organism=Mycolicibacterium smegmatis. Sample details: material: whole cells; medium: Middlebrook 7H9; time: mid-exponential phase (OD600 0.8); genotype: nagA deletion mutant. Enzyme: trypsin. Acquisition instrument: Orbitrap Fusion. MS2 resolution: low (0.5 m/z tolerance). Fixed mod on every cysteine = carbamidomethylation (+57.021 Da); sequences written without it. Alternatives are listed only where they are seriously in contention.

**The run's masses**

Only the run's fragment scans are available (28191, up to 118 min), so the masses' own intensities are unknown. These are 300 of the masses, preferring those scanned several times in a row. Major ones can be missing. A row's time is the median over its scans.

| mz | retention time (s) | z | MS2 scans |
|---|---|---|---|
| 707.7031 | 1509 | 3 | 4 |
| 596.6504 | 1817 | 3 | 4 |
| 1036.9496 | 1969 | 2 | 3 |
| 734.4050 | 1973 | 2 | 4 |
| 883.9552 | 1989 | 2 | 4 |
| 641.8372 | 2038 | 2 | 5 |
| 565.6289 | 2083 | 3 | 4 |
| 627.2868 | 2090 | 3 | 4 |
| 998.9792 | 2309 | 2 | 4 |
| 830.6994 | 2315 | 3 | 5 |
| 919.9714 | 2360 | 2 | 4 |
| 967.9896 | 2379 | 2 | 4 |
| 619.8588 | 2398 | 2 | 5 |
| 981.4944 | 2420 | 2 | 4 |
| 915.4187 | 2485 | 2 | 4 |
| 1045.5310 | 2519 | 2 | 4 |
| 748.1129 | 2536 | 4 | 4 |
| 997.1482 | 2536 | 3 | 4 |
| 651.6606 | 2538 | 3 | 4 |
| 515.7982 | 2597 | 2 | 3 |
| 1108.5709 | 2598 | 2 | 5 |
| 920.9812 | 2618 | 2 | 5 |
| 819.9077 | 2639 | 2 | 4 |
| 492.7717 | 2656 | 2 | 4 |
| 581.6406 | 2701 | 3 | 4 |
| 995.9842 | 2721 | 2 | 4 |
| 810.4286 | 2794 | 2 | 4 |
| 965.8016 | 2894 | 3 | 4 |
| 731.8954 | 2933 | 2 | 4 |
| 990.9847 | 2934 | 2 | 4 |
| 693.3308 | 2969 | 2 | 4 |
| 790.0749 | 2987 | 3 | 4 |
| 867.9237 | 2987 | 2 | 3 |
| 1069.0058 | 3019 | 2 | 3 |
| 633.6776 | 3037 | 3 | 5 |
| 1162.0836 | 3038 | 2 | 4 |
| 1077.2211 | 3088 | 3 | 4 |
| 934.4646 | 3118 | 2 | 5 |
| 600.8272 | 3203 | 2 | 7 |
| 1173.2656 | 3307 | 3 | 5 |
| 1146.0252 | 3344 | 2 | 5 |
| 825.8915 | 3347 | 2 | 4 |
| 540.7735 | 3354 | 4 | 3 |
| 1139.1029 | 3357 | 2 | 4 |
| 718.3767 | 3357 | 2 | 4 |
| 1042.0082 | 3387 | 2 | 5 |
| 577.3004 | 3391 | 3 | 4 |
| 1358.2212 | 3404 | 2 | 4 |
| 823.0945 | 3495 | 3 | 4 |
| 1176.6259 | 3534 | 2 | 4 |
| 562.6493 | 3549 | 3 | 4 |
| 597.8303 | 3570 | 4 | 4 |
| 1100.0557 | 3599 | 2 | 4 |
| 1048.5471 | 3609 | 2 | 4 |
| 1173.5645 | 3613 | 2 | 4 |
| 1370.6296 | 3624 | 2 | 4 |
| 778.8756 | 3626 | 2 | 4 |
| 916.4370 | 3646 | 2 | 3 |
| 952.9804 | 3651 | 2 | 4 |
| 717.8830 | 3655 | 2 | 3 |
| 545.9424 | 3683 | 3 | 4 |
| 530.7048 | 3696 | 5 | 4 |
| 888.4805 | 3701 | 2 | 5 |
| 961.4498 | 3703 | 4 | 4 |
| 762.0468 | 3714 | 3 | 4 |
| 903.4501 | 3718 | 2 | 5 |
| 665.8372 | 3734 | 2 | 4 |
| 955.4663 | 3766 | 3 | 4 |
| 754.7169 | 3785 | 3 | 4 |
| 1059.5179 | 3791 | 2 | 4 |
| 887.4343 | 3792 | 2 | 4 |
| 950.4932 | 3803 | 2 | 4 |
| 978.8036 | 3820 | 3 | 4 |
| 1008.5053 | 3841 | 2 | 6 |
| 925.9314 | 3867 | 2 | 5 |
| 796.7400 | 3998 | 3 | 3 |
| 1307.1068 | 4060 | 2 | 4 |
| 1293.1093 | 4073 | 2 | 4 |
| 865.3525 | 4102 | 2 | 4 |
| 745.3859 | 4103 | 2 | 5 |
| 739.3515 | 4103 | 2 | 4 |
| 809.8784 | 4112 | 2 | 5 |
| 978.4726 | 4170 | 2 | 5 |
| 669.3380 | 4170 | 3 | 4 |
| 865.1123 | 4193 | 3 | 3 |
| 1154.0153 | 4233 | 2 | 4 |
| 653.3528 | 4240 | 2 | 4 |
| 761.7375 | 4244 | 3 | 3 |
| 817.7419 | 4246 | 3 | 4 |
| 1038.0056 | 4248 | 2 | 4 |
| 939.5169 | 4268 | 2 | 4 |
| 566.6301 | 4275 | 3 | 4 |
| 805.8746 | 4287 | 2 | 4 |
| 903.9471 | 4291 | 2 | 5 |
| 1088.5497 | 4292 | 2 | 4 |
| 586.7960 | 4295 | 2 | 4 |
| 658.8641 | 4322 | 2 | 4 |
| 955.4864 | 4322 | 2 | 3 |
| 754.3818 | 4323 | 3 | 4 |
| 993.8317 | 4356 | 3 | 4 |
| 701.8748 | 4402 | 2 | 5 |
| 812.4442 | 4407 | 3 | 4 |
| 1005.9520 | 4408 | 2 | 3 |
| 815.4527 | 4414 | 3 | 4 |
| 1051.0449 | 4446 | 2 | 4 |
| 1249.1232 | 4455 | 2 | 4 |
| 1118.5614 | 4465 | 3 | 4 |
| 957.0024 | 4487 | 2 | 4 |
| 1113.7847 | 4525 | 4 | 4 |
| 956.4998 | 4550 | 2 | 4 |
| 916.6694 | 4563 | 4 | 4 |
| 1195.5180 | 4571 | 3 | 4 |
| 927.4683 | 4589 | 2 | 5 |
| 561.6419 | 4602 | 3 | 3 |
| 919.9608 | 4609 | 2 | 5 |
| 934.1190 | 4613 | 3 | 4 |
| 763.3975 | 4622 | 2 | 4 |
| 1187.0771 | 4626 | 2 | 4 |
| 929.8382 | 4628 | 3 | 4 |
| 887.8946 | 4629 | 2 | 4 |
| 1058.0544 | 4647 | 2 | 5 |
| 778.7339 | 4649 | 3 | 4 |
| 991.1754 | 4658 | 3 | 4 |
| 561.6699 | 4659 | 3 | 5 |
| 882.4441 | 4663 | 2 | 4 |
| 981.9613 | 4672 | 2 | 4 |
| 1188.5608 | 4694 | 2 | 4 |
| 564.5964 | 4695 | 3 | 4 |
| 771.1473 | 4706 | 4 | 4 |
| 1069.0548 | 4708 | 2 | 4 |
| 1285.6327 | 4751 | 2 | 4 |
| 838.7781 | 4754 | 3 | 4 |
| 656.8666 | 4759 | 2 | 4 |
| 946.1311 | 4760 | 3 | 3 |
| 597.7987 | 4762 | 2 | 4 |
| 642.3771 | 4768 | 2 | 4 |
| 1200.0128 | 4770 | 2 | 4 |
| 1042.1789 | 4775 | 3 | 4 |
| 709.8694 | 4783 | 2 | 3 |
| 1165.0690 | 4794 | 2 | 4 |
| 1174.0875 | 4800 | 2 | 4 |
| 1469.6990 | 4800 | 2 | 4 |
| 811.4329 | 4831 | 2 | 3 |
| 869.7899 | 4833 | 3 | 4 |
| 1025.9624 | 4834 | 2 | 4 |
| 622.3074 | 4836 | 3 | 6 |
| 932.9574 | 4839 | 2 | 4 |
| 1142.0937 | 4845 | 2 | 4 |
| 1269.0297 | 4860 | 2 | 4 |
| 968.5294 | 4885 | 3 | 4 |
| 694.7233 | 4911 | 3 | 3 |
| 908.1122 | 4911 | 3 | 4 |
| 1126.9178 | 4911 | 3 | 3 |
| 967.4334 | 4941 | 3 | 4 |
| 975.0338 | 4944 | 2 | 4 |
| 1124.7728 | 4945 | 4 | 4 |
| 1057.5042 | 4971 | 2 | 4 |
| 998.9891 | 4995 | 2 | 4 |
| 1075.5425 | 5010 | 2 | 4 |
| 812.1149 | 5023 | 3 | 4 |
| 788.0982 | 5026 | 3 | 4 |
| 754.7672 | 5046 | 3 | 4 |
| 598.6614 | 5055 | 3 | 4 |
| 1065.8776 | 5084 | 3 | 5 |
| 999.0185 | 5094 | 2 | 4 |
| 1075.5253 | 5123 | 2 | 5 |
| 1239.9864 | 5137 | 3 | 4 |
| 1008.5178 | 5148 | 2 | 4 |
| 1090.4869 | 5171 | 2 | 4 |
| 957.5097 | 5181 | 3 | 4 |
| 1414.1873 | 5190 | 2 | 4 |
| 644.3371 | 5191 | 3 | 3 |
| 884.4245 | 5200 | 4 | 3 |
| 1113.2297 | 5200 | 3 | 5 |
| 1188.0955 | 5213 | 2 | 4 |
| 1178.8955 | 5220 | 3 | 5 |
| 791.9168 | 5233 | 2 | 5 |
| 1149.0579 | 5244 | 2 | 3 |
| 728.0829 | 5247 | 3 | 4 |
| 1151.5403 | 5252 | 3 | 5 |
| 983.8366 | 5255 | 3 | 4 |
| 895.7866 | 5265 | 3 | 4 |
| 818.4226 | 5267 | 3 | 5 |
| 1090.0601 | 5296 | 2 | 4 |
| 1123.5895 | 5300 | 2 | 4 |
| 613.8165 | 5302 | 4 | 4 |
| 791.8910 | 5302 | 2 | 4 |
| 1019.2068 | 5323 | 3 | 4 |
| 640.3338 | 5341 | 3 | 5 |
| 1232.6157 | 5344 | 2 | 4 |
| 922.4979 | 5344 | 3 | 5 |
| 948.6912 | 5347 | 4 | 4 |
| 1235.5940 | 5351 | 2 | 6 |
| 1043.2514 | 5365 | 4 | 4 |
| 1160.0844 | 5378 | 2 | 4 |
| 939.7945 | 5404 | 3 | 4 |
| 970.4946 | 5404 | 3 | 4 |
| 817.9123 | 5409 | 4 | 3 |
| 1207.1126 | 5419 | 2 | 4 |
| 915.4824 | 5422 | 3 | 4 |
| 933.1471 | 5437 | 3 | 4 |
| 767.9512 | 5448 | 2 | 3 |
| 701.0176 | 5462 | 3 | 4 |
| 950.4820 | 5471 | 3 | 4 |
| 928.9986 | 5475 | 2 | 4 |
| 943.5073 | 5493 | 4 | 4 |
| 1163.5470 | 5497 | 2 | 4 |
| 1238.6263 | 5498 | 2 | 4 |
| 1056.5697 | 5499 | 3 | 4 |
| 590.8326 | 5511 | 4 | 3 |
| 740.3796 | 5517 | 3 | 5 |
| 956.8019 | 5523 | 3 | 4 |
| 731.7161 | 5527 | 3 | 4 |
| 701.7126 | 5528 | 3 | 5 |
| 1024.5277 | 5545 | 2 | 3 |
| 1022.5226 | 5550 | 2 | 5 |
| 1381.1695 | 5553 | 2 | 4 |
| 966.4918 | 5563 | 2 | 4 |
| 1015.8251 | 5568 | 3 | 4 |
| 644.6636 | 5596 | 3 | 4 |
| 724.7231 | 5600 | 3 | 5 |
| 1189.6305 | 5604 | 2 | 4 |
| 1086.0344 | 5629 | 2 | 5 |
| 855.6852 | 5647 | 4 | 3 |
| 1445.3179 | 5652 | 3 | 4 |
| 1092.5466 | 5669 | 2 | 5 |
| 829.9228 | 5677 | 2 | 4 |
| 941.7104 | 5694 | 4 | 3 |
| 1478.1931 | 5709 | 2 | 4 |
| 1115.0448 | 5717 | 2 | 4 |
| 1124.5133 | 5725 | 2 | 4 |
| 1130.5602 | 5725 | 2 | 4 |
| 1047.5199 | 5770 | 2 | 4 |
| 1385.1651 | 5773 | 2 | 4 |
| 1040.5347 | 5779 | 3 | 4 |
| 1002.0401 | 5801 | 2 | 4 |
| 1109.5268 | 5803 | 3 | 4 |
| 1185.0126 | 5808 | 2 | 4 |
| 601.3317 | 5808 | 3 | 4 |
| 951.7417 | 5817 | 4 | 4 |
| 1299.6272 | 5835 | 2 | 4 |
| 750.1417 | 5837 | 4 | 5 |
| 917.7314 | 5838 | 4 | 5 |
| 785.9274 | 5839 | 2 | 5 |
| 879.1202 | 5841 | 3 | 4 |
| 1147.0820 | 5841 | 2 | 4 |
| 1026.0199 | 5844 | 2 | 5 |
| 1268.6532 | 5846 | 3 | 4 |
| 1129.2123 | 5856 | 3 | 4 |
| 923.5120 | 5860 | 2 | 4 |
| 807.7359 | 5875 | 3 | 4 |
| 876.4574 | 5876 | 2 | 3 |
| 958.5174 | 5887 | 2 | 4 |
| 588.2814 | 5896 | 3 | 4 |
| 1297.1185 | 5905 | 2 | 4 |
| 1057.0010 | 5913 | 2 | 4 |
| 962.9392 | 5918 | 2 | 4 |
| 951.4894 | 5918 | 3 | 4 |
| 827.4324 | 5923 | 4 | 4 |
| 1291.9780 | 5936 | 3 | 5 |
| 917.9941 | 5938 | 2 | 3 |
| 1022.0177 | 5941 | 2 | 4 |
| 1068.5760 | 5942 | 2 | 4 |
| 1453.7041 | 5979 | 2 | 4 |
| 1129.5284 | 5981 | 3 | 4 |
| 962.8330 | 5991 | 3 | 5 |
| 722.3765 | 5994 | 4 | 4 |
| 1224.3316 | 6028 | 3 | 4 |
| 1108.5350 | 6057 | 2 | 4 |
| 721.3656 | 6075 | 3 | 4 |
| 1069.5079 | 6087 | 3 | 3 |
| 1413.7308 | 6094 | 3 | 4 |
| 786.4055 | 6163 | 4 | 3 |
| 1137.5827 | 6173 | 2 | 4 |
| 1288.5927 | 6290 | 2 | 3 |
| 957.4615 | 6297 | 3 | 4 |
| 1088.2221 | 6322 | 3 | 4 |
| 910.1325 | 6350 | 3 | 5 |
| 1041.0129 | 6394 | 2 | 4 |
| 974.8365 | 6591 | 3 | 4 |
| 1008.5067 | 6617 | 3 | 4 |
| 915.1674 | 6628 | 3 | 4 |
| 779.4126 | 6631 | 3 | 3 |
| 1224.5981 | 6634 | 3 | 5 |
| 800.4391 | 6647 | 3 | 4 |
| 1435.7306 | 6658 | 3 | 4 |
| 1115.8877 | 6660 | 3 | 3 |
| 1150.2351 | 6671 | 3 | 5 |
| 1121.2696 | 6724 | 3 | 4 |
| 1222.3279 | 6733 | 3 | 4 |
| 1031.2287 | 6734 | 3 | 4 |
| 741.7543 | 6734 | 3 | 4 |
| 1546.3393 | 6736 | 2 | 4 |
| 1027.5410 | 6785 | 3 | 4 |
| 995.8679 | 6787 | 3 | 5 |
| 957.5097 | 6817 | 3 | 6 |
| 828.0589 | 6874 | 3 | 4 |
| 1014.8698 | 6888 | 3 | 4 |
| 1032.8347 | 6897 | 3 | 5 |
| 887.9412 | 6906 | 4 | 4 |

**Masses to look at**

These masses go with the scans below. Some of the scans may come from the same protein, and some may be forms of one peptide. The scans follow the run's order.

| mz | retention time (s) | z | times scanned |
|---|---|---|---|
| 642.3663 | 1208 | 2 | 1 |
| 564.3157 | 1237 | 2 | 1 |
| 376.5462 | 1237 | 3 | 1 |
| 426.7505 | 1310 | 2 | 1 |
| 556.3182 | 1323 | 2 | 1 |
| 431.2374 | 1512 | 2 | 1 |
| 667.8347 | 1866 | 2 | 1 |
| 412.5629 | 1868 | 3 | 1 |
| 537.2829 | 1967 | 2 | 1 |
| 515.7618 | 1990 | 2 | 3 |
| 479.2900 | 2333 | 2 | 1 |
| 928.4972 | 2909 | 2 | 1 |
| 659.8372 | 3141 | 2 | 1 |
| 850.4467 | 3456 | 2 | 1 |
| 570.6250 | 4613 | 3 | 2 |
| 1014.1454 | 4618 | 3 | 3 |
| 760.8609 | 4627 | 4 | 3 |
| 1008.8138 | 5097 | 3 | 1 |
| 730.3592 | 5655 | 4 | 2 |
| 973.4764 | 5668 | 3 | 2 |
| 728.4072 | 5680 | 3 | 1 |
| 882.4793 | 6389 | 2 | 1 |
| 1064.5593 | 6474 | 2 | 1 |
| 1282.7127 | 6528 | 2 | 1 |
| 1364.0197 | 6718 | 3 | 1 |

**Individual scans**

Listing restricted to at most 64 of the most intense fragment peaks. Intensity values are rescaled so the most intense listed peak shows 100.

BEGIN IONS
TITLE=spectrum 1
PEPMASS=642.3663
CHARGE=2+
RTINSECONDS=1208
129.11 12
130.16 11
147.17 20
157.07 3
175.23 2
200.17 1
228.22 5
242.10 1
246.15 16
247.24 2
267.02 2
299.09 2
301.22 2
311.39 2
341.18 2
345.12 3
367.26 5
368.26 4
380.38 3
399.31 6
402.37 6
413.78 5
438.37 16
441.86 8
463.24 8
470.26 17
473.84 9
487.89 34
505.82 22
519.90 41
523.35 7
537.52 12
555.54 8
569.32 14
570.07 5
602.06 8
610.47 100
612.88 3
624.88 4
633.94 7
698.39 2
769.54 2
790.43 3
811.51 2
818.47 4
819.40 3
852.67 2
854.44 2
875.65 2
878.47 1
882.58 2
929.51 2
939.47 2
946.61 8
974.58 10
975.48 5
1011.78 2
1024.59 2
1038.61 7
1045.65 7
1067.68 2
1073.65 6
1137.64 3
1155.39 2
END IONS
Annotated peaks: 147.17 = y1+ +K; 246.15 = y2+ +V; 345.12 = y3+ +V; 402.37 = y4+ +G; 569.32 = b4+; 811.51 = b6+ +EI; 882.58 = b7+ +A; 939.47 = b8+ +G; 470.26 = b8++; 1038.61 = b9+ +V; 519.90 = b9++; 1137.64 = b10+ +V; 228.22 = y2-H2O+; 555.54 = y10-H2O++; 129.11 = a1+ or y1-H2O+
Candidates, best first:
- RM[Oxidation]KHEIAGVVK (very strong, 99%)

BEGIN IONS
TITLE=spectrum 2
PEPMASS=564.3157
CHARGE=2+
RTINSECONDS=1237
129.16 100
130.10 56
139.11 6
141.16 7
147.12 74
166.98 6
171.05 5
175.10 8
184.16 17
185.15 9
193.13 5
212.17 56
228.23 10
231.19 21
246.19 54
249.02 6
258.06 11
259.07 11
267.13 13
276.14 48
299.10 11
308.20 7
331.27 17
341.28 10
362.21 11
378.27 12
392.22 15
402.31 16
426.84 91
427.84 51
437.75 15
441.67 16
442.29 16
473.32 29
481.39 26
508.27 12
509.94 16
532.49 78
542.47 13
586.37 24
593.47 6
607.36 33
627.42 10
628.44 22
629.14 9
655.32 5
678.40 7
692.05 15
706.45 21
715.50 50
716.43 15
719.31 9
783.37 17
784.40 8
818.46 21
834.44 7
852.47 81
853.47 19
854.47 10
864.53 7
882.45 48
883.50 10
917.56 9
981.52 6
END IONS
Compared with scan 1, this peptide measures about 156.10 Da lighter. The peaks in common include scan 1's y1+, y2+ and y4+. Moved by the same mass, divided by the ion's charge: that scan's b6+ to 655.32 (b5+ here), b8+ to 783.37 (b7+ here), b8++ to 392.22 (b7++ here), b9+ to 882.45 (b8+ here), b10+ to 981.52 (b9+ here).
Annotated peaks: 147.12 = y1+ +K; 246.19 = y2+ +V; 402.31 = y4+ +GV; 473.32 = y5+ +A; 586.37 = y6+ +I; 715.50 = y7+ +E; 852.47 = y8+ +H; 426.84 = y8++; 276.14 = b2+ +M[Oxidation]K; 655.32 = b5+ +HEI; 783.37 = b7+ +AG; 392.22 = b7++; 882.45 = b8+ +V; 981.52 = b9+ +V; 129.16 = y1-H2O+; 834.44 = y8-H2O+; 258.06 = b2-H2O+; 259.07 = b2-NH3+; 864.53 = b8-H2O+; 716.43 = y7+ isotope; 784.40 = b7+ isotope; 853.47 = y8+ isotope; 883.50 = b8+ isotope
Candidates, best first:
- M[Oxidation]KHEIAGVVK (very strong, 99%)

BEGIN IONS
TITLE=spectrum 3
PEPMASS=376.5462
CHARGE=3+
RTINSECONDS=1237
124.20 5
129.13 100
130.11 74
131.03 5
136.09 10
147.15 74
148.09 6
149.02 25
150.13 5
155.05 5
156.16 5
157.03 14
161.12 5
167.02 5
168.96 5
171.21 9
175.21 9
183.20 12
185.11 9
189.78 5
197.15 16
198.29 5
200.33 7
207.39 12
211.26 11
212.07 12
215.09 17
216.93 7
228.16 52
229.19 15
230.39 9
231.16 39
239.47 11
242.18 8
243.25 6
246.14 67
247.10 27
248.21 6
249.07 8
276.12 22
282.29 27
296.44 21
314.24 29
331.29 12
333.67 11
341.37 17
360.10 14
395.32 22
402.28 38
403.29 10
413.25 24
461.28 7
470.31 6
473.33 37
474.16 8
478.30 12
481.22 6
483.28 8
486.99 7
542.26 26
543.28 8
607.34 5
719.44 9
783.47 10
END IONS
The same neutral mass as scan 2, at another charge and at about the same time. Shared peaks include that scan's b2+, b7+, y1+, y2+, y4+ and y5+.
Annotated peaks: 147.15 = y1+ +K; 246.14 = y2+ +V; 402.28 = y4+ +GV; 473.33 = y5+ +A; 276.12 = b2+ +M[Oxidation]K; 413.25 = b3+ +H; 207.39 = b3++; 542.26 = b4+ +E; 783.47 = b7+ +IAG; 129.13 = y1-H2O+; 228.16 = y2-H2O+; 403.29 = y4+ isotope; 474.16 = y5+ isotope; 543.28 = b4+ isotope
Candidates, best first:
- M[Oxidation]KHEIAGVVK (very strong, 99%)

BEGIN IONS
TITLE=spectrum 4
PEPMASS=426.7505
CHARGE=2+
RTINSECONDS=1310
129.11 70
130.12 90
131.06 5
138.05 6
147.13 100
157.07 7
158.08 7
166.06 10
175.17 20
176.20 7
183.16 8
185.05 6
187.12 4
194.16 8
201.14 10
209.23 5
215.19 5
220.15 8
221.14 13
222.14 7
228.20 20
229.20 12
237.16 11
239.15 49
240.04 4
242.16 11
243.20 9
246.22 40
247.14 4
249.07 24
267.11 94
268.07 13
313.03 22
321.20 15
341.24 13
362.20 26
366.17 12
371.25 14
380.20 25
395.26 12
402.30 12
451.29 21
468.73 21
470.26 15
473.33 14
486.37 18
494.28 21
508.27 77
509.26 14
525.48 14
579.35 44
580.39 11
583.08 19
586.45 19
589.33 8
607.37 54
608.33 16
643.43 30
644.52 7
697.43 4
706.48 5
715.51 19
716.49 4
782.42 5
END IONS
Against scan 3, this peptide measures about 275.13 Da lighter. Shared peaks include scan 3's y1+, y2+, y4+ and y5+. Shifted by that mass: scan 3's b4+ to 267.11 (b2+ here), b7+ to 508.27 (b5+ here).
Annotated peaks: 147.13 = y1+ +K; 246.22 = y2+ +V; 402.30 = y4+ +GV; 473.33 = y5+ +A; 237.16 = y5++; 586.45 = y6+ +I; 715.51 = y7+ +E; 267.11 = b2+ +HE; 380.20 = b3+ +I; 451.29 = b4+ +A; 508.27 = b5+ +G; 607.37 = b6+ +V; 706.48 = b7+ +V; 129.11 = y1-H2O+; 130.12 = y1-NH3+; 228.20 = y2-H2O+; 697.43 = y7-H2O+; 249.07 = b2-H2O+; 362.20 = b3-H2O+; 589.33 = b6-H2O+; 239.15 = a2+; 509.26 = b5+ isotope; 608.33 = b6+ isotope; 716.49 = y7+ isotope
Candidates, best first:
- HEIAGVVK (very strong, 99%)

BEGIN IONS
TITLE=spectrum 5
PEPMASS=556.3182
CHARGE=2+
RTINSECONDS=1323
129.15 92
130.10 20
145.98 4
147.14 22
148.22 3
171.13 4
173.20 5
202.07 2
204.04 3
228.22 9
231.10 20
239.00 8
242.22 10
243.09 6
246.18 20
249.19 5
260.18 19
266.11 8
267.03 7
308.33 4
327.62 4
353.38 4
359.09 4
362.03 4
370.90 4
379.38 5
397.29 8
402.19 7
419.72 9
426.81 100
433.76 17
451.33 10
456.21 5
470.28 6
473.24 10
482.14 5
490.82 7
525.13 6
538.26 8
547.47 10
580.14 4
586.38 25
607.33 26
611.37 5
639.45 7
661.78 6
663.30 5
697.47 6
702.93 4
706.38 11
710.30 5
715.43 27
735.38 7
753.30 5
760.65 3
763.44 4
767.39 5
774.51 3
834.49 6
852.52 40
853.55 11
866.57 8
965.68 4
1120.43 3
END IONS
Compared with scan 3, this peptide measures about 15.99 Da lighter. Recurring here: scan 3's y1+, y2+, y4+ and y5+. Shifted by that mass: scan 3's b2+ to 260.18, b3+ to 397.29, b7+ to 767.39.
Annotated peaks: 147.14 = y1+ +K; 246.18 = y2+ +V; 402.19 = y4+ +GV; 473.24 = y5+ +A; 586.38 = y6+ +I; 715.43 = y7+ +E; 852.52 = y8+ +H; 426.81 = y8++; 490.82 = y9++ +K; 260.18 = b2+ +MK; 397.29 = b3+ +H; 639.45 = b5+ +EI; 710.30 = b6+ +A; 767.39 = b7+ +G; 866.57 = b8+ +V; 433.76 = b8++; 965.68 = b9+ +V; 129.15 = y1-H2O+; 228.22 = y2-H2O+; 456.21 = y5-NH3+; 697.47 = y7-H2O+; 834.49 = y8-H2O+; 242.22 = b2-H2O+; 611.37 = a5+; 547.47 = p-H2O++; 853.55 = y8+ isotope
Candidates, best first:
- MKHEIAGVVK (very strong, 99%)

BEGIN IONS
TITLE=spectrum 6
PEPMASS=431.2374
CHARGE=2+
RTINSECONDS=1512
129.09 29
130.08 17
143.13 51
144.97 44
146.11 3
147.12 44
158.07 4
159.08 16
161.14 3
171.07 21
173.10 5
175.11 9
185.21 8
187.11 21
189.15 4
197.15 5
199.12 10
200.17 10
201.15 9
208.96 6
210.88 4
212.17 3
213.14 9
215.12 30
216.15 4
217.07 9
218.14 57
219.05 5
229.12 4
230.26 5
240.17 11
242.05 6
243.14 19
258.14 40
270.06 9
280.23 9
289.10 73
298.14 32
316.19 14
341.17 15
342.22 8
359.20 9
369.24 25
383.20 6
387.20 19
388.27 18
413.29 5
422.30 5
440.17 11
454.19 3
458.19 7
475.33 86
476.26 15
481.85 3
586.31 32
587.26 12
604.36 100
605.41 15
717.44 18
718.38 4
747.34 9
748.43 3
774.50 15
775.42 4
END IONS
Annotated peaks: 147.12 = y1+ +K; 218.14 = y2+ +A; 289.10 = y3+ +A; 388.27 = y4+ +V; 475.33 = y5+ +S; 604.36 = y6+ +E; 717.44 = y7+ +L; 774.50 = y8+ +G; 144.97 = b2+ +SG; 258.14 = b3+ +L; 387.20 = b4+ +E; 129.09 = y1-H2O+; 458.19 = y5-NH3+; 240.17 = b3-H2O+; 369.24 = b4-H2O+; 230.26 = a3+; 359.20 = y7++ or a4+; 422.30 = p-H2O++; 476.26 = y5+ isotope; 605.41 = y6+ isotope; 718.38 = y7+ isotope; 775.42 = y8+ isotope
Candidates, best first:
- SGLESVAAK (very strong, 99%)

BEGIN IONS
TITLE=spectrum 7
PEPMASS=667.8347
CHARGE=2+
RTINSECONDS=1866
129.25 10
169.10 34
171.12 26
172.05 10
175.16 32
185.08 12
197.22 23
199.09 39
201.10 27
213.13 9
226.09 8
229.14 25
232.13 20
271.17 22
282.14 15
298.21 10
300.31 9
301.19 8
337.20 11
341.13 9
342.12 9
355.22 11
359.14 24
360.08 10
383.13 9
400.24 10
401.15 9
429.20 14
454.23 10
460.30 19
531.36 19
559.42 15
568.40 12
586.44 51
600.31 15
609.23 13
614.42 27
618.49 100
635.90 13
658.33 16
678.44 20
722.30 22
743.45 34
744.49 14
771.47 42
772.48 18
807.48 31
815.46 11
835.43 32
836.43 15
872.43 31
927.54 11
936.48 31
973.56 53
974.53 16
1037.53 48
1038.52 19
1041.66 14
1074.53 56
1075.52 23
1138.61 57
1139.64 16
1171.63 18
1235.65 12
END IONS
Annotated peaks: 175.16 = y1+ +R; 359.14 = y3+ +AL; 460.30 = y4+ +T; 531.36 = y5+ +A; 678.44 = y6+ +M[Oxidation]; 807.48 = y7+ +E; 936.48 = y8+ +E; 1037.53 = y9+ +T; 1138.61 = y10+ +T; 1235.65 = y11+ +P; 618.49 = y11++; 197.22 = b2+ +VP; 298.21 = b3+ +T; 271.17 = y2-NH3+; 169.10 = a2+; 1038.52 = y9+ isotope; 1139.64 = y10+ isotope
Candidates, best first:
- VPTTEEM[Oxidation]ATALR (very strong, 99%)

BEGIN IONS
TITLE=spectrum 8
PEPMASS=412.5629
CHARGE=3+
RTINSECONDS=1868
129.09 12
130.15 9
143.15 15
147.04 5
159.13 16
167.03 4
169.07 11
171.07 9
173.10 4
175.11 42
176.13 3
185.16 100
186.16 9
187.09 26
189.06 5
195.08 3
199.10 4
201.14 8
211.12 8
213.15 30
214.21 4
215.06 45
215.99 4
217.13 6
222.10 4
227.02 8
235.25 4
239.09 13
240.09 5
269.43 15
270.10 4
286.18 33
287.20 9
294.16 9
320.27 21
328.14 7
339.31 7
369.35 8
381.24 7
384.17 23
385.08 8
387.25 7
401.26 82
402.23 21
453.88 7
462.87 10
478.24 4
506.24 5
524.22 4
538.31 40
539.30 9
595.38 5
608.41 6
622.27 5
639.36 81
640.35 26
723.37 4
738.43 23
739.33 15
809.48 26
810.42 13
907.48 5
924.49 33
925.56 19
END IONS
Annotated peaks: 175.11 = y1+ +R; 401.26 = y3+ +PE; 201.14 = y3++; 538.31 = y4+ +H; 639.36 = y5+ +T; 320.27 = y5++; 738.43 = y6+ +V; 809.48 = y7+ +A; 924.49 = y8+ +D; 462.87 = y8++; 213.15 = b2+ +VL; 286.18 = y2-H2O+; 384.17 = y3-NH3+; 907.48 = y8-NH3+; 294.16 = b3-H2O+; 185.16 = a2+; 385.08 = y3-NH3+ isotope; 402.23 = y3+ isotope; 539.30 = y4+ isotope; 640.35 = y5+ isotope; 810.42 = y7+ isotope; 925.56 = y8+ isotope
Candidates, best first:
- VLVDAVTHPER (very strong, 99%)

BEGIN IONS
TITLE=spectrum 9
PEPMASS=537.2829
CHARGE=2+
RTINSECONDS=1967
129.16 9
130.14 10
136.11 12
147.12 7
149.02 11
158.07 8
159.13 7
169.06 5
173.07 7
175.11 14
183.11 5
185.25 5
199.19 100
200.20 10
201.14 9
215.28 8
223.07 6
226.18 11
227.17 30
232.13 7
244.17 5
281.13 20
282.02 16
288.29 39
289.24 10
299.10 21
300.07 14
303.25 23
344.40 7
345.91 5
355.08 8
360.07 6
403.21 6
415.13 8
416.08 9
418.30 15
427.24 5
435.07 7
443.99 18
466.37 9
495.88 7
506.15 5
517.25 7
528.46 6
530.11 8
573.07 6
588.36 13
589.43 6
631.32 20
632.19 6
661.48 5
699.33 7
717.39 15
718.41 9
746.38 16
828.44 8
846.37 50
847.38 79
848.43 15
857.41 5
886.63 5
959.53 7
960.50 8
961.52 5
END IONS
Annotated peaks: 175.11 = y1+ +R; 232.13 = y2+ +G; 303.25 = y3+ +A; 418.30 = y4+ +D; 517.25 = y5+ +V; 631.32 = y6+ +N; 746.38 = y7+ +D; 847.38 = y8+ +T; 960.50 = y9+ +L; 227.17 = b2+ +LL; 158.07 = y1-NH3+; 199.19 = a2+; 528.46 = p-H2O++; 632.19 = y6+ isotope; 848.43 = y8+ isotope; 961.52 = y9+ isotope
Candidates, best first:
- LLTDNVDAGR (very strong, 99%)

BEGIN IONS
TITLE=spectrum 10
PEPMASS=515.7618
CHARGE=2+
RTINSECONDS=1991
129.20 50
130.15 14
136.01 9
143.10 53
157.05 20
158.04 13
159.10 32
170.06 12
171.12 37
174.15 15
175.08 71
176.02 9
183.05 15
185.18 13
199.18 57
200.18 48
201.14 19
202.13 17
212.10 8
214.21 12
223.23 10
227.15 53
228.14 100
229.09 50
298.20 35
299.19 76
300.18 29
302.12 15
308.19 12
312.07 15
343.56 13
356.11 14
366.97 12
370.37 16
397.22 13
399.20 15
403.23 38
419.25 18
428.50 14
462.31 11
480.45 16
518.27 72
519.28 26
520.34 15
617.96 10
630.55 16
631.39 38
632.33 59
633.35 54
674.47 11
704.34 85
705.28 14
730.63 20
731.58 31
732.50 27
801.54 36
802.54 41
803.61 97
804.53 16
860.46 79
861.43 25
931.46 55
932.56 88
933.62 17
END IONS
Annotated peaks: 175.08 = y1+ +R; 403.23 = y3+ +LD; 518.27 = y4+ +D; 704.34 = y6+ +AD; 860.46 = y8+ +GV; 931.46 = y9+ +A; 171.12 = b2+ +VA; 228.14 = b3+ +G; 157.05 = y1-H2O+; 143.10 = a2+; 299.19 = a4+; 519.28 = y4+ isotope; 705.28 = y6+ isotope; 861.43 = y8+ isotope
Candidates, best first:
- VAGVADDLDR (very strong, 99%)

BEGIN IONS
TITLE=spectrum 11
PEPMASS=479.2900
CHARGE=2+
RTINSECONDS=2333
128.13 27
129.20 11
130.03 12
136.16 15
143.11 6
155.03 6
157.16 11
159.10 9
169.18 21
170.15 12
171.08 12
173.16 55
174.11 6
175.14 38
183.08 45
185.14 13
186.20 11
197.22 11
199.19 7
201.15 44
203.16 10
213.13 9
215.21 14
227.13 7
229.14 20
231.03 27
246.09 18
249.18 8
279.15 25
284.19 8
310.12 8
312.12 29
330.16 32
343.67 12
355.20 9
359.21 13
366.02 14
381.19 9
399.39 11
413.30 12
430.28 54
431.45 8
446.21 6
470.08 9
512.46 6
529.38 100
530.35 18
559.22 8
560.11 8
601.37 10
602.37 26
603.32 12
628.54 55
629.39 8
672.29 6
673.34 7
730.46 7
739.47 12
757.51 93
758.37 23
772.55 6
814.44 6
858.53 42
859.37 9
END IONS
Annotated peaks: 175.14 = y1+ +R; 246.09 = y2+ +A; 359.21 = y3+ +L; 430.28 = y4+ +A; 529.38 = y5+ +V; 628.54 = y6+ +V; 757.51 = y7+ +E; 858.53 = y8+ +T; 201.15 = b2+ +VT; 330.16 = b3+ +E; 157.16 = y1-H2O+; 229.14 = y2-NH3+; 413.30 = y4-NH3+; 512.46 = y5-NH3+; 739.47 = y7-H2O+; 183.08 = b2-H2O+; 312.12 = b3-H2O+; 173.16 = a2+; 431.45 = y4+ isotope; 530.35 = y5+ isotope; 629.39 = y6+ isotope; 758.37 = y7+ isotope; 859.37 = y8+ isotope
Candidates, best first:
- VTEVVALAR (very strong, 99%)

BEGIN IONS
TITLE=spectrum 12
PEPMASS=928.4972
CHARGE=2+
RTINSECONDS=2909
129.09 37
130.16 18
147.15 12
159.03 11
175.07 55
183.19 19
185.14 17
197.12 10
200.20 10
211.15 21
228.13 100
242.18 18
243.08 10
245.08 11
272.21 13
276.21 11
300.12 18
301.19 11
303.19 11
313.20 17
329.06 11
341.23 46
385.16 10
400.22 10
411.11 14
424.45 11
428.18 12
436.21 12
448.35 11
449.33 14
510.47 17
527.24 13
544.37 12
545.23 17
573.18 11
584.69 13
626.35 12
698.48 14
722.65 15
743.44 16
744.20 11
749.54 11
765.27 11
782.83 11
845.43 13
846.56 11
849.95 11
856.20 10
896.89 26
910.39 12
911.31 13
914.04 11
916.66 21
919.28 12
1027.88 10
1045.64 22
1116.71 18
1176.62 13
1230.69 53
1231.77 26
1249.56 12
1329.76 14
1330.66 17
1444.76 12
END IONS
Annotated peaks: 175.07 = y1+ +R; 303.19 = y2+ +K; 845.43 = y7+; 916.66 = y8+ +A; 1045.64 = y9+ +E; 1116.71 = y10+ +A; 1230.69 = y11+ +N; 1329.76 = y12+ +V; 1444.76 = y13+ +D; 228.13 = b2+ +VQ; 341.23 = b3+ +I; 527.24 = b5+ +AD; 626.35 = b6+ +V; 211.15 = b2-NH3+; 200.20 = a2+; 313.20 = a3+; 1231.77 = y11+ isotope
Candidates, best first:
- VQIADVNAEATQEALKR (very strong, 99%)

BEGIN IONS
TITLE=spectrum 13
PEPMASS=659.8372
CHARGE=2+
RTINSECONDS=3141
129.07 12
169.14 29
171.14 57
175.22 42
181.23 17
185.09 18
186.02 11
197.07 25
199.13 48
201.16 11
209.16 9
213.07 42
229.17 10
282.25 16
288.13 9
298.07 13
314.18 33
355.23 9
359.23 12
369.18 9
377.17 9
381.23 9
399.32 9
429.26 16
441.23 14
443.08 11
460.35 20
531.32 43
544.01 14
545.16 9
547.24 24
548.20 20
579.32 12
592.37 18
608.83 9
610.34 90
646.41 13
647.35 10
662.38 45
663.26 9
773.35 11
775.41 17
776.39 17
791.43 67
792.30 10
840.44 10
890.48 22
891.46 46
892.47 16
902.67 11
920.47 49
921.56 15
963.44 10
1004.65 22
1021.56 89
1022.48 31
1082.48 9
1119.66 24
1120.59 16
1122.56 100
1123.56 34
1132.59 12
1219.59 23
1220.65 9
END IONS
Compared with scan 7, this peptide measures about 15.99 Da lighter. The peaks in common include that scan's b2+, b3+, y1+, y3+, y4+ and y5+. Shifted by that mass: that scan's y6+ to 662.38, y7+ to 791.43, y8+ to 920.47, y9+ to 1021.56, y10+ to 1122.56.
Annotated peaks: 175.22 = y1+ +R; 288.13 = y2+ +L; 359.23 = y3+ +A; 460.35 = y4+ +T; 531.32 = y5+ +A; 662.38 = y6+ +M; 791.43 = y7+ +E; 920.47 = y8+ +E; 1021.56 = y9+ +T; 1122.56 = y10+ +T; 1219.59 = y11+ +P; 610.34 = y11++; 197.07 = b2+ +VP; 298.07 = b3+ +T; 399.32 = b4+ +T; 381.23 = b4-H2O+; 169.14 = a2+; 663.26 = y6+ isotope; 792.30 = y7+ isotope; 921.56 = y8+ isotope; 1022.48 = y9+ isotope; 1123.56 = y10+ isotope; 1220.65 = y11+ isotope
Candidates, best first:
- VPTTEEMATALR (very strong, 99%)

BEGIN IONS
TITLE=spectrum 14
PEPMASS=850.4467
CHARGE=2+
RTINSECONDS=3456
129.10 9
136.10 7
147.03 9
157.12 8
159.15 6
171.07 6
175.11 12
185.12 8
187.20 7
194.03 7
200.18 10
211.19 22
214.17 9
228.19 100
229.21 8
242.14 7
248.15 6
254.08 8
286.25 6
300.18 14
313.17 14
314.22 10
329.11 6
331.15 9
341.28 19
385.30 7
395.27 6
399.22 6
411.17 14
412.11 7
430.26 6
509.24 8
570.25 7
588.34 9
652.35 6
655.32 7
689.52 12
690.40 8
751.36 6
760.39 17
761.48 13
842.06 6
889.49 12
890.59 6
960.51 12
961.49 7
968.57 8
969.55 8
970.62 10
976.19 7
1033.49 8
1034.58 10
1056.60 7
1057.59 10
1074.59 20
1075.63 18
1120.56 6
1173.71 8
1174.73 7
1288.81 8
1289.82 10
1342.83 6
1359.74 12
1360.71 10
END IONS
Against scan 12, the neutral mass is about 156.10 Da lighter. The peaks in common include scan 12's b2+ and b3+. Shifted by that mass: scan 12's y2+ to 147.03 (y1+ here), y7+ to 689.52 (y6+ here), y8+ to 760.39 (y7+ here), y9+ to 889.49 (y8+ here), y10+ to 960.51 (y9+ here).
Annotated peaks: 147.03 = y1+ +K; 331.15 = y3+ +AL; 588.34 = y5+ +QE; 689.52 = y6+ +T; 760.39 = y7+ +A; 889.49 = y8+ +E; 960.51 = y9+ +A; 1074.59 = y10+ +N; 1173.71 = y11+ +V; 1288.81 = y12+ +D; 1359.74 = y13+ +A; 228.19 = b2+ +VQ; 341.28 = b3+ +I; 129.10 = y1-H2O+; 242.14 = y2-H2O+; 1056.60 = y10-H2O+; 1057.59 = y10-NH3+; 1342.83 = y13-NH3+; 211.19 = b2-NH3+; 395.27 = b4-NH3+; 509.24 = b5-H2O+; 200.18 = a2+; 313.17 = a3+ or y3-H2O+; 890.59 = y8+ isotope; 961.49 = y9+ isotope; 1174.73 = y11+ isotope; 1360.71 = y13+ isotope
Candidates, best first:
- VQIADVNAEATQEALK (very strong, 99%)

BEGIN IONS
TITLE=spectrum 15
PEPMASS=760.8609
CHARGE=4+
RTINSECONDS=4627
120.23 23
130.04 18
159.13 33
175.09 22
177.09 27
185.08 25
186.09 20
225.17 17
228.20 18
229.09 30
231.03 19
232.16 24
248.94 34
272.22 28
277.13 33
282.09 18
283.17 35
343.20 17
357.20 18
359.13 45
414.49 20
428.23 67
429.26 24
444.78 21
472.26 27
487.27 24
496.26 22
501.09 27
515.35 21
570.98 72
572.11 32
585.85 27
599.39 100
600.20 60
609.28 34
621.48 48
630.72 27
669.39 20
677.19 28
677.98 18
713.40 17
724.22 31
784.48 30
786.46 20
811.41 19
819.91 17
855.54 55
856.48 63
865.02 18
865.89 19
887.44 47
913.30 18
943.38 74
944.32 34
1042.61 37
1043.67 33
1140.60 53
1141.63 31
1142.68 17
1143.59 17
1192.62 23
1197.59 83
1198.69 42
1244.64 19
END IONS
Annotated peaks: 175.09 = y1+ +R; 272.22 = y2+ +P; 359.13 = y3+ +S; 496.26 = y4+ +H; 609.28 = y5+ +I; 724.22 = y6+ +D; 887.44 = y7+ +Y; 1140.60 = y10+ +PGV; 1197.59 = y11+ +G; 599.39 = y11++; 865.02 = y17++; 225.17 = b2+ +SH; 501.09 = b4+ +M[Oxidation]E; 713.40 = b6+ +VL; 357.20 = b6++; 943.38 = b8+ +DD; 472.26 = b8++; 585.85 = b10++ +LN; 621.48 = b11++ +A; 944.32 = b8+ isotope; 1141.63 = y10+ isotope; 1198.69 = y11+ isotope
Candidates, best first:
- SHM[Oxidation]EVLDDLNAAGFGNGVGPGVYDIHSPR (very strong, 99%)

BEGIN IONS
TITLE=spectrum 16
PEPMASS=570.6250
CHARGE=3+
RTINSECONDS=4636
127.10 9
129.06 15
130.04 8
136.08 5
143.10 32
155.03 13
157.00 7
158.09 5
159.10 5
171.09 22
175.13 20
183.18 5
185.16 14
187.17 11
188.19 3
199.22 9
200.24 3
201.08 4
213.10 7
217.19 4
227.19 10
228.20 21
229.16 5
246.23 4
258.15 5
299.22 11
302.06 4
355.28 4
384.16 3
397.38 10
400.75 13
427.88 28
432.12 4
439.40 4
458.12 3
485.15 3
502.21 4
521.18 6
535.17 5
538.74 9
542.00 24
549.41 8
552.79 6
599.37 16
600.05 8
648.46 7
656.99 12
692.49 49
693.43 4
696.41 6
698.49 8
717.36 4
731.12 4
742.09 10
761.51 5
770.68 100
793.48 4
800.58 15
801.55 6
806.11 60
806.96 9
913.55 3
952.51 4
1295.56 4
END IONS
Annotated peaks: 175.13 = y1+ +R; 246.23 = y2+ +A; 159.10 = y3++ +A; 535.17 = y5+ +FA; 698.49 = y6+ +Y; 427.88 = y7++ +R; 542.00 = y9++ +LD; 599.37 = y10++ +D; 656.99 = y11++ +D; 692.49 = y12++ +A; 742.09 = y13++ +V; 770.68 = y14++ +G; 806.11 = y15++ +A; 171.09 = b2+ +VA; 952.51 = y8-NH3+; 1295.56 = y11-NH3+; 761.51 = y14-H2O++; 143.10 = a2+; 228.20 = b3+ or y2-H2O+; 299.22 = y3-H2O+ or a4+; 136.08 = immonium Y
Candidates, best first:
- VAGVADDLDRYFAAAR (very strong, 99%)

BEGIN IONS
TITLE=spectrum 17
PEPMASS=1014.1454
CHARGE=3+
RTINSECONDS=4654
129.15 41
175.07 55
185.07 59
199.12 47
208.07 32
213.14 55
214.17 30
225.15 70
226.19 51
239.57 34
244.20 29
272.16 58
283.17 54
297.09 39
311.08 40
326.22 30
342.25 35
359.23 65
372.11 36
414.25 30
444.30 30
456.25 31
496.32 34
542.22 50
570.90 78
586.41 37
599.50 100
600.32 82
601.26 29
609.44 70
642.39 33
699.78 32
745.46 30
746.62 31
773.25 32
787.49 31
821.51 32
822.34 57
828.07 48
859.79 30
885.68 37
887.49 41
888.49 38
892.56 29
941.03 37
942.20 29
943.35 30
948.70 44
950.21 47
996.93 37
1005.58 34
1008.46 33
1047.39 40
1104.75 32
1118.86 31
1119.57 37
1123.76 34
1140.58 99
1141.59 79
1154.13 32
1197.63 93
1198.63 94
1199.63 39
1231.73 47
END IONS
The same neutral mass as scan 15, at another charge and at about the same time. Recurring here: that scan's y1+, y2+, y3+, y4+, y5+, y7+, y10+ and y11+.
Annotated peaks: 175.07 = y1+ +R; 272.16 = y2+ +P; 359.23 = y3+ +S; 496.32 = y4+ +H; 609.44 = y5+ +I; 887.49 = y7+ +YD; 444.30 = y7++; 1140.58 = y10+ +PGV; 1197.63 = y11+ +G; 225.15 = b2+ +SH; 372.11 = b3+ +M[Oxidation]; 943.35 = b8+; 787.49 = b15++; 1008.46 = p-H2O+++; 1141.59 = y10+ isotope
Candidates, best first:
- SHM[Oxidation]EVLDDLNAAGFGNGVGPGVYDIHSPR (very strong, 99%)

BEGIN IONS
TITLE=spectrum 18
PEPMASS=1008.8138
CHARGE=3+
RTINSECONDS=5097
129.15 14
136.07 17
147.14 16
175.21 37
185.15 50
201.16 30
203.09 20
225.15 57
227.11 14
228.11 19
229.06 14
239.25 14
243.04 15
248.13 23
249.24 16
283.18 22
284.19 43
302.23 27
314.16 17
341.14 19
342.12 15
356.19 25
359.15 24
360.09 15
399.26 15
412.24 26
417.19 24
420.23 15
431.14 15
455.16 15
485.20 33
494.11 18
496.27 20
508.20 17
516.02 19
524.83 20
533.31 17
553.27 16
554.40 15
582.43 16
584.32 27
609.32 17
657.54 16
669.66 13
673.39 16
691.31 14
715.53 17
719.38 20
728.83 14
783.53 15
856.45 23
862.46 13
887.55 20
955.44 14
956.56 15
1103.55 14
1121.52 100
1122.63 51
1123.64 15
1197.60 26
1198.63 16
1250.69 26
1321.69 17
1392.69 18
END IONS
Against scan 17, this peptide measures about 15.99 Da lighter. The peaks in common include that scan's b2+, y1+, y3+, y4+, y5+, y7+ and y11+. Moved by the same mass: scan 17's b3+ to 356.19.
Annotated peaks: 175.21 = y1+ +R; 359.15 = y3+ +SP; 496.27 = y4+ +H; 609.32 = y5+ +I; 887.55 = y7+ +YD; 1197.60 = y11+; 225.15 = b2+ +SH; 356.19 = b3+ +M; 485.20 = b4+ +E; 243.04 = b4++; 584.32 = b5+ +V; 136.07 = immonium Y; 1198.63 = y11+ isotope
Candidates, best first:
- SHMEVLDDLNAAGFGNGVGPGVYDIHSPR (strong, 90%)

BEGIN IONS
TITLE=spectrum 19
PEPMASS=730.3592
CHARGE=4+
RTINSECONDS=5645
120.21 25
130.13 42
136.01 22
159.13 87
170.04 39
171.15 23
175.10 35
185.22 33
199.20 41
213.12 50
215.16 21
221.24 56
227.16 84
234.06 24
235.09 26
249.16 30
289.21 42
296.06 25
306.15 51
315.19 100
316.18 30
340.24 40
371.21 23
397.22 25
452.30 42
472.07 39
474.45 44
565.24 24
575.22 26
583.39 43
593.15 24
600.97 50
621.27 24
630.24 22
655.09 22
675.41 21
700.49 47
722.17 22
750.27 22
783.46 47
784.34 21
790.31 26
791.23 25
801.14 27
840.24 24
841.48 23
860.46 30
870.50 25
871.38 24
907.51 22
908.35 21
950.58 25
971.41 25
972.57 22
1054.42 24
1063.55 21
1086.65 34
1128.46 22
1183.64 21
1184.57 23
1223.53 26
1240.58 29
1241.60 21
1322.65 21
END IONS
Annotated peaks: 315.19 = y3+ +PAK; 452.30 = y4+ +H; 565.24 = y5+ +L; 783.46 = y7+ +FA; 870.50 = y8+ +S; 971.41 = y9+ +T; 1086.65 = y10+ +D; 1183.64 = y11+ +P; 1128.46 = y20++; 130.13 = y1-NH3+; 1223.53 = b9-NH3+; 1322.65 = b10-NH3+; 306.15 = a2+; 621.27 = b9++ or y12++; 840.24 = y16++ or b13++; 1240.58 = b9+ or y12+; 120.21 = immonium F; 136.01 = immonium Y; 159.13 = immonium W; 784.34 = y7+ isotope
Candidates, best first:
- WFDTNYHYIVPELGPDTSFALHPAK (very strong, 99%)

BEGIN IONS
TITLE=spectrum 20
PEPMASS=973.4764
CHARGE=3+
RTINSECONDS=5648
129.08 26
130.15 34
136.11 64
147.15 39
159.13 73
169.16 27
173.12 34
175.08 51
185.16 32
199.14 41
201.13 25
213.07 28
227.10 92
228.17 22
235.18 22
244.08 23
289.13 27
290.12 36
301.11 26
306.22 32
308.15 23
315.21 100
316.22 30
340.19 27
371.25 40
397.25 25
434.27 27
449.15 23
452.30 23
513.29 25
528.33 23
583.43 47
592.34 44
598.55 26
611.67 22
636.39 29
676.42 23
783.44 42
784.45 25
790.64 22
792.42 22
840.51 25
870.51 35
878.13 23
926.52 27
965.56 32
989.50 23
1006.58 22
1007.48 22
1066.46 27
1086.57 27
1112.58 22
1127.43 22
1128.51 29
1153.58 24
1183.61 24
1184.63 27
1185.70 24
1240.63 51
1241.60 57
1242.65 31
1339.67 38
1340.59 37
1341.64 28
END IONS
Same neutral mass as scan 19, in a different charge state and at about the same time. Recurring here: that scan's y3+, y4+, y7+, y8+, y10+, y11+ and y20++.
Annotated peaks: 147.15 = y1+ +K; 315.21 = y3+ +PA; 452.30 = y4+ +H; 636.39 = y6+ +AL; 783.44 = y7+ +F; 870.51 = y8+ +S; 1086.57 = y10+ +DT; 1183.61 = y11+ +P; 1240.63 = y12+ +G; 1128.51 = y20++; 449.15 = b3+ +WFD; 1127.43 = b8+; 1339.67 = b10+ +IV; 129.08 = y1-H2O+; 130.15 = y1-NH3+; 201.13 = y2-NH3+; 434.27 = y4-H2O+; 965.56 = b16-H2O++; 306.22 = a2+; 790.64 = y15++ or y21+++; 136.11 = immonium Y; 159.13 = immonium W; 784.45 = y7+ isotope; 1340.59 = b10+ isotope
Candidates, best first:
- WFDTNYHYIVPELGPDTSFALHPAK (very strong, 99%)

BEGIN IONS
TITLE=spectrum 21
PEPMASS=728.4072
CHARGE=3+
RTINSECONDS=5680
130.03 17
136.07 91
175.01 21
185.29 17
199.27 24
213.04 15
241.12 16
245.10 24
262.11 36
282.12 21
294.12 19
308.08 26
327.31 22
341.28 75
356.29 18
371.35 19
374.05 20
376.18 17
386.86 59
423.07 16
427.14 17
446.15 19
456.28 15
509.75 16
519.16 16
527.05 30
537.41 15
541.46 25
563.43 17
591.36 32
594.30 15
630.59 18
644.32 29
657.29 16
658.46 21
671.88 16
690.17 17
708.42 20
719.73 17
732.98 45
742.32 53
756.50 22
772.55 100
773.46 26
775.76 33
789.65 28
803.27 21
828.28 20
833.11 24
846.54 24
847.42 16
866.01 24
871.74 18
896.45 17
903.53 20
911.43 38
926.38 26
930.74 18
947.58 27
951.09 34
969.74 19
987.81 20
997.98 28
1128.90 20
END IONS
Annotated peaks: 175.01 = y1+ +R; 772.55 = y7+; 386.86 = y7++; 591.36 = b6+; 789.65 = b8+ +PT; 341.28 = y3-H2O+; 658.46 = y6-NH3+; 446.15 = y4+ or b9++; 136.07 = immonium Y; 773.46 = y7+ isotope
Candidates, best first:
- LGLPPLPTTTIGSYPQTSAIR (strong, 90%)

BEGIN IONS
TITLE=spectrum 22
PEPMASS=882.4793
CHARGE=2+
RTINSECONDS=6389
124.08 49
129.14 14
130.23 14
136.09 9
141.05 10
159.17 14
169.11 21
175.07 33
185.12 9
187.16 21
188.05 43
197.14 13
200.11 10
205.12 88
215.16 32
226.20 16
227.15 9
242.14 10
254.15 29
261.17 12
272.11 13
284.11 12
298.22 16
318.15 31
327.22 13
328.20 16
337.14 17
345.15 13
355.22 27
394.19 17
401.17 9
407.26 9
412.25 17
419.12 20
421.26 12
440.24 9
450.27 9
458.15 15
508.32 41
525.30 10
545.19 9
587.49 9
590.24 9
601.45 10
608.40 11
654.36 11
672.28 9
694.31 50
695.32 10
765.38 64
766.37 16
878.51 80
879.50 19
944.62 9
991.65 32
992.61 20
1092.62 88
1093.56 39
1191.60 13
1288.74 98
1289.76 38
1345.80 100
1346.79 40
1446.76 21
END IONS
Annotated peaks: 175.07 = y1+ +R; 421.26 = y3+ +FV; 508.32 = y4+ +S; 694.31 = y5+ +W; 765.38 = y6+ +A; 878.51 = y7+ +L; 991.65 = y8+ +I; 1092.62 = y9+ +T; 1191.60 = y10+ +V; 1288.74 = y11+ +P; 1345.80 = y12+ +G; 1446.76 = y13+ +T; 205.12 = b2+ +GM[Oxidation]; 318.15 = b3+ +L; 419.12 = b4+ +T; 672.28 = b7+ +GPV; 587.49 = y10-H2O++; 187.16 = b2-H2O+; 401.17 = b4-H2O+; 458.15 = b5-H2O+; 654.36 = b7-H2O+; 545.19 = a6+; 159.17 = immonium W; 695.32 = y5+ isotope; 766.37 = y6+ isotope; 879.50 = y7+ isotope; 992.61 = y8+ isotope; 1093.56 = y9+ isotope; 1289.76 = y11+ isotope; 1346.79 = y12+ isotope
Candidates, best first:
- GM[Oxidation]LTGPVTILAWSFVR (very strong, 99%)

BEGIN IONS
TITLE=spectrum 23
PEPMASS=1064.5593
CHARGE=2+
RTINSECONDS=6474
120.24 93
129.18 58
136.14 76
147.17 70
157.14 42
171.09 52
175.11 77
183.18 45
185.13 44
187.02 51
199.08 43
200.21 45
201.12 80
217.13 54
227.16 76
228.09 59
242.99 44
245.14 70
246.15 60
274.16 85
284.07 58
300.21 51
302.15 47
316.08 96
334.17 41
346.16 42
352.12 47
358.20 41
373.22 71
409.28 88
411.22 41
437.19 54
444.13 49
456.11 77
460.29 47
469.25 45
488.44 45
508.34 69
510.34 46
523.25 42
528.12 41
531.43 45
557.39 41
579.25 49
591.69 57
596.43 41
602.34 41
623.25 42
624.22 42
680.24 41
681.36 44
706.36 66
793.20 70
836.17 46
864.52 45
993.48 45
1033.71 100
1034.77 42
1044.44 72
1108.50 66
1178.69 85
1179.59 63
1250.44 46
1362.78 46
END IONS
Annotated peaks: 147.17 = y1+ +K; 409.28 = y3+ +YV; 508.34 = y4+ +V; 623.25 = y5+ +D; 864.52 = y8+ +AGL; 1178.69 = y11+ +ADQ; 1362.78 = y13+ +AI; 171.09 = b2+ +LG; 129.18 = y1-H2O+; 300.21 = b3-H2O+; 120.24 = immonium F; 136.14 = immonium Y; 1179.59 = y11+ isotope
Candidates, best first:
- LGFFGPFAIADQAGLDVYVK (very strong, 99%)

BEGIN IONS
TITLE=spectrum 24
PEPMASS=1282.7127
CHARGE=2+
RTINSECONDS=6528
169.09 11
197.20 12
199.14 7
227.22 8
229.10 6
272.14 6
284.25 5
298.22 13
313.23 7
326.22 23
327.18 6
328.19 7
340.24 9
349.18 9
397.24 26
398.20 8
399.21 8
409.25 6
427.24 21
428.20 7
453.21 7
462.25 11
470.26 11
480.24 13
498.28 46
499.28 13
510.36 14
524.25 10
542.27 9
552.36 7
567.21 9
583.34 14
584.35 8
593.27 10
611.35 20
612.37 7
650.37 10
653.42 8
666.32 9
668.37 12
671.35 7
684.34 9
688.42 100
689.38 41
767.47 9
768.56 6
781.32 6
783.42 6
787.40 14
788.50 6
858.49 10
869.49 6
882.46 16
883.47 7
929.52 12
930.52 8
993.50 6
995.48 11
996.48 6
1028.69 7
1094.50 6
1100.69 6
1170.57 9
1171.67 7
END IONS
Annotated peaks: 349.18 = y3+ +TTK; 462.25 = y4+ +L; 688.42 = y6+ +PE; 787.40 = y7+ +V; 858.49 = y8+ +A; 929.52 = y9+ +A; 1028.69 = y10+ +V; 1170.57 = y12+ +AA; 199.14 = b2+ +TP; 298.22 = b3+ +V; 427.24 = b4+ +E; 498.28 = b5+ +A; 611.35 = b6+ +I; 668.37 = b7+ +G; 767.47 = b8+ +V; 882.46 = b9+ +D; 995.48 = b10+ +L; 1094.50 = b11+ +V; 671.35 = y6-NH3+; 409.25 = b4-H2O+; 480.24 = b5-H2O+; 593.27 = b6-H2O+; 650.37 = b7-H2O+; 399.21 = a4+; 470.26 = a5+; 583.34 = a6+; 428.20 = b4+ isotope; 499.28 = b5+ isotope; 612.37 = b6+ isotope; 689.38 = y6+ isotope; 788.50 = y7+ isotope; 883.47 = b9+ isotope; 930.52 = y9+ isotope; 996.48 = b10+ isotope; 1171.67 = y12+ isotope
Candidates, best first:
- TPVEAIGVDLVAGTAAAVAAVPELTTK (very strong, 99%)

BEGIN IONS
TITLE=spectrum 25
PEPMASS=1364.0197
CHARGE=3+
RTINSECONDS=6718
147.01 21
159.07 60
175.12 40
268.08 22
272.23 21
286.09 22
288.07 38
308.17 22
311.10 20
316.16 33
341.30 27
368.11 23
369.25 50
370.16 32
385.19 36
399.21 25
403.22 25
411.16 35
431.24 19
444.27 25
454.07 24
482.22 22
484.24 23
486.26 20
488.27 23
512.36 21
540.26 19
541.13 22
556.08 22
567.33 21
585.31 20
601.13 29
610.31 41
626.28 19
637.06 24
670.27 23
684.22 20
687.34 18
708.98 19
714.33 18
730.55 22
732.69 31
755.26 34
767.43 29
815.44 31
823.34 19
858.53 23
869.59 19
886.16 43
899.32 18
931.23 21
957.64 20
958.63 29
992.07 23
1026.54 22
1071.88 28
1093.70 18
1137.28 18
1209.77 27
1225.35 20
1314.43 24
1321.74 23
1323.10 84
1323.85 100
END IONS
Annotated peaks: 175.12 = y1+ +R; 272.23 = y2+ +P; 369.25 = y3+ +P; 482.22 = y4+ +L; 610.31 = y6+ +GA; 1093.70 = y11+; 1321.74 = y13+ +LD; 1323.10 = y24++; 403.22 = b3+ +DTW; 1209.77 = b22++; 385.19 = b3-H2O+; 714.33 = b6-H2O+; 815.44 = b7-H2O+; 159.07 = immonium W
Candidates, best first:
- DTWESLTAAGLDSVPVNTFSYYDHVLDTAVLVGALPPR (strong, 90%)

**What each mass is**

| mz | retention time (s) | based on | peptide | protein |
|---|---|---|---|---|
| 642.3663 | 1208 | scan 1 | RM[Oxidation]KHEIAGVVK | metE |
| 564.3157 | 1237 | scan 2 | M[Oxidation]KHEIAGVVK | metE |
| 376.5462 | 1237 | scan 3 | M[Oxidation]KHEIAGVVK | metE |
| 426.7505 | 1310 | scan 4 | HEIAGVVK | metE |
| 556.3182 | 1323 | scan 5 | MKHEIAGVVK | metE |
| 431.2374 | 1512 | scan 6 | SGLESVAAK | metE |
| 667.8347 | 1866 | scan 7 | VPTTEEM[Oxidation]ATALR | metE |
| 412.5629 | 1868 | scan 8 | VLVDAVTHPER | 3-hydroxybutyryl-CoA dehydrogenase (A0R761) |
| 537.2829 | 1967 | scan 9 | LLTDNVDAGR | 3-hydroxybutyryl-CoA dehydrogenase (A0R761) |
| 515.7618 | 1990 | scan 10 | VAGVADDLDR | metE |
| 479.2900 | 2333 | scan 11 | VTEVVALAR | metE |
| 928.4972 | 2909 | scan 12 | VQIADVNAEATQEALKR | 3-hydroxybutyryl-CoA dehydrogenase (A0R761) |
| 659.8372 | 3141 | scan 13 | VPTTEEMATALR | metE |
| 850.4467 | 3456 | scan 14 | VQIADVNAEATQEALK | 3-hydroxybutyryl-CoA dehydrogenase (A0R761) |
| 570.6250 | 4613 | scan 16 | VAGVADDLDRYFAAAR | metE |
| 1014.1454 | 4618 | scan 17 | SHM[Oxidation]EVLDDLNAAGFGNGVGPGVYDIHSPR | metE |
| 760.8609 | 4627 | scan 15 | SHM[Oxidation]EVLDDLNAAGFGNGVGPGVYDIHSPR | metE |
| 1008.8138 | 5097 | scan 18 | SHMEVLDDLNAAGFGNGVGPGVYDIHSPR | metE |
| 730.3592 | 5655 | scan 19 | WFDTNYHYIVPELGPDTSFALHPAK | metE |
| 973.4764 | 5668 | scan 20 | WFDTNYHYIVPELGPDTSFALHPAK | metE |
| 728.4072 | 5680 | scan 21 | LGLPPLPTTTIGSYPQTSAIR | metE |
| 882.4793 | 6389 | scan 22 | GM[Oxidation]LTGPVTILAWSFVR | metE |
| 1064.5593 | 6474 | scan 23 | LGFFGPFAIADQAGLDVYVK | 3-hydroxybutyryl-CoA dehydrogenase (A0R761) |
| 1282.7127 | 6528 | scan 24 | TPVEAIGVDLVAGTAAAVAAVPELTTK | metE |
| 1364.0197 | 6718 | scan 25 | DTWESLTAAGLDSVPVNTFSYYDHVLDTAVLVGALPPR | metE |

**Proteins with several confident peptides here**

- Scans 1, 2, 3, 4, 5, 6, 7, 10, 11, 13, 15, 16, 17, 18, 19, 20, 21, 22, 24 and 25: 14 peptides of 5-methyltetrahydropteroyltriglutamate--homocysteine methyltransferase (metE, A0R6Q9). These scans cover residues 48-56, 60-113, 130-154, 272-298, 368-376, 438-458, 477-487, 567-582 and 686-726 of its 771 residues.
- Scans 8, 9, 12, 14 and 23: 5 peptides of 3-hydroxybutyryl-CoA dehydrogenase (MSMEG_6791, A0R761). These scans cover residues 30-46, 127-137, 228-247 and 265-274 of its 320 residues.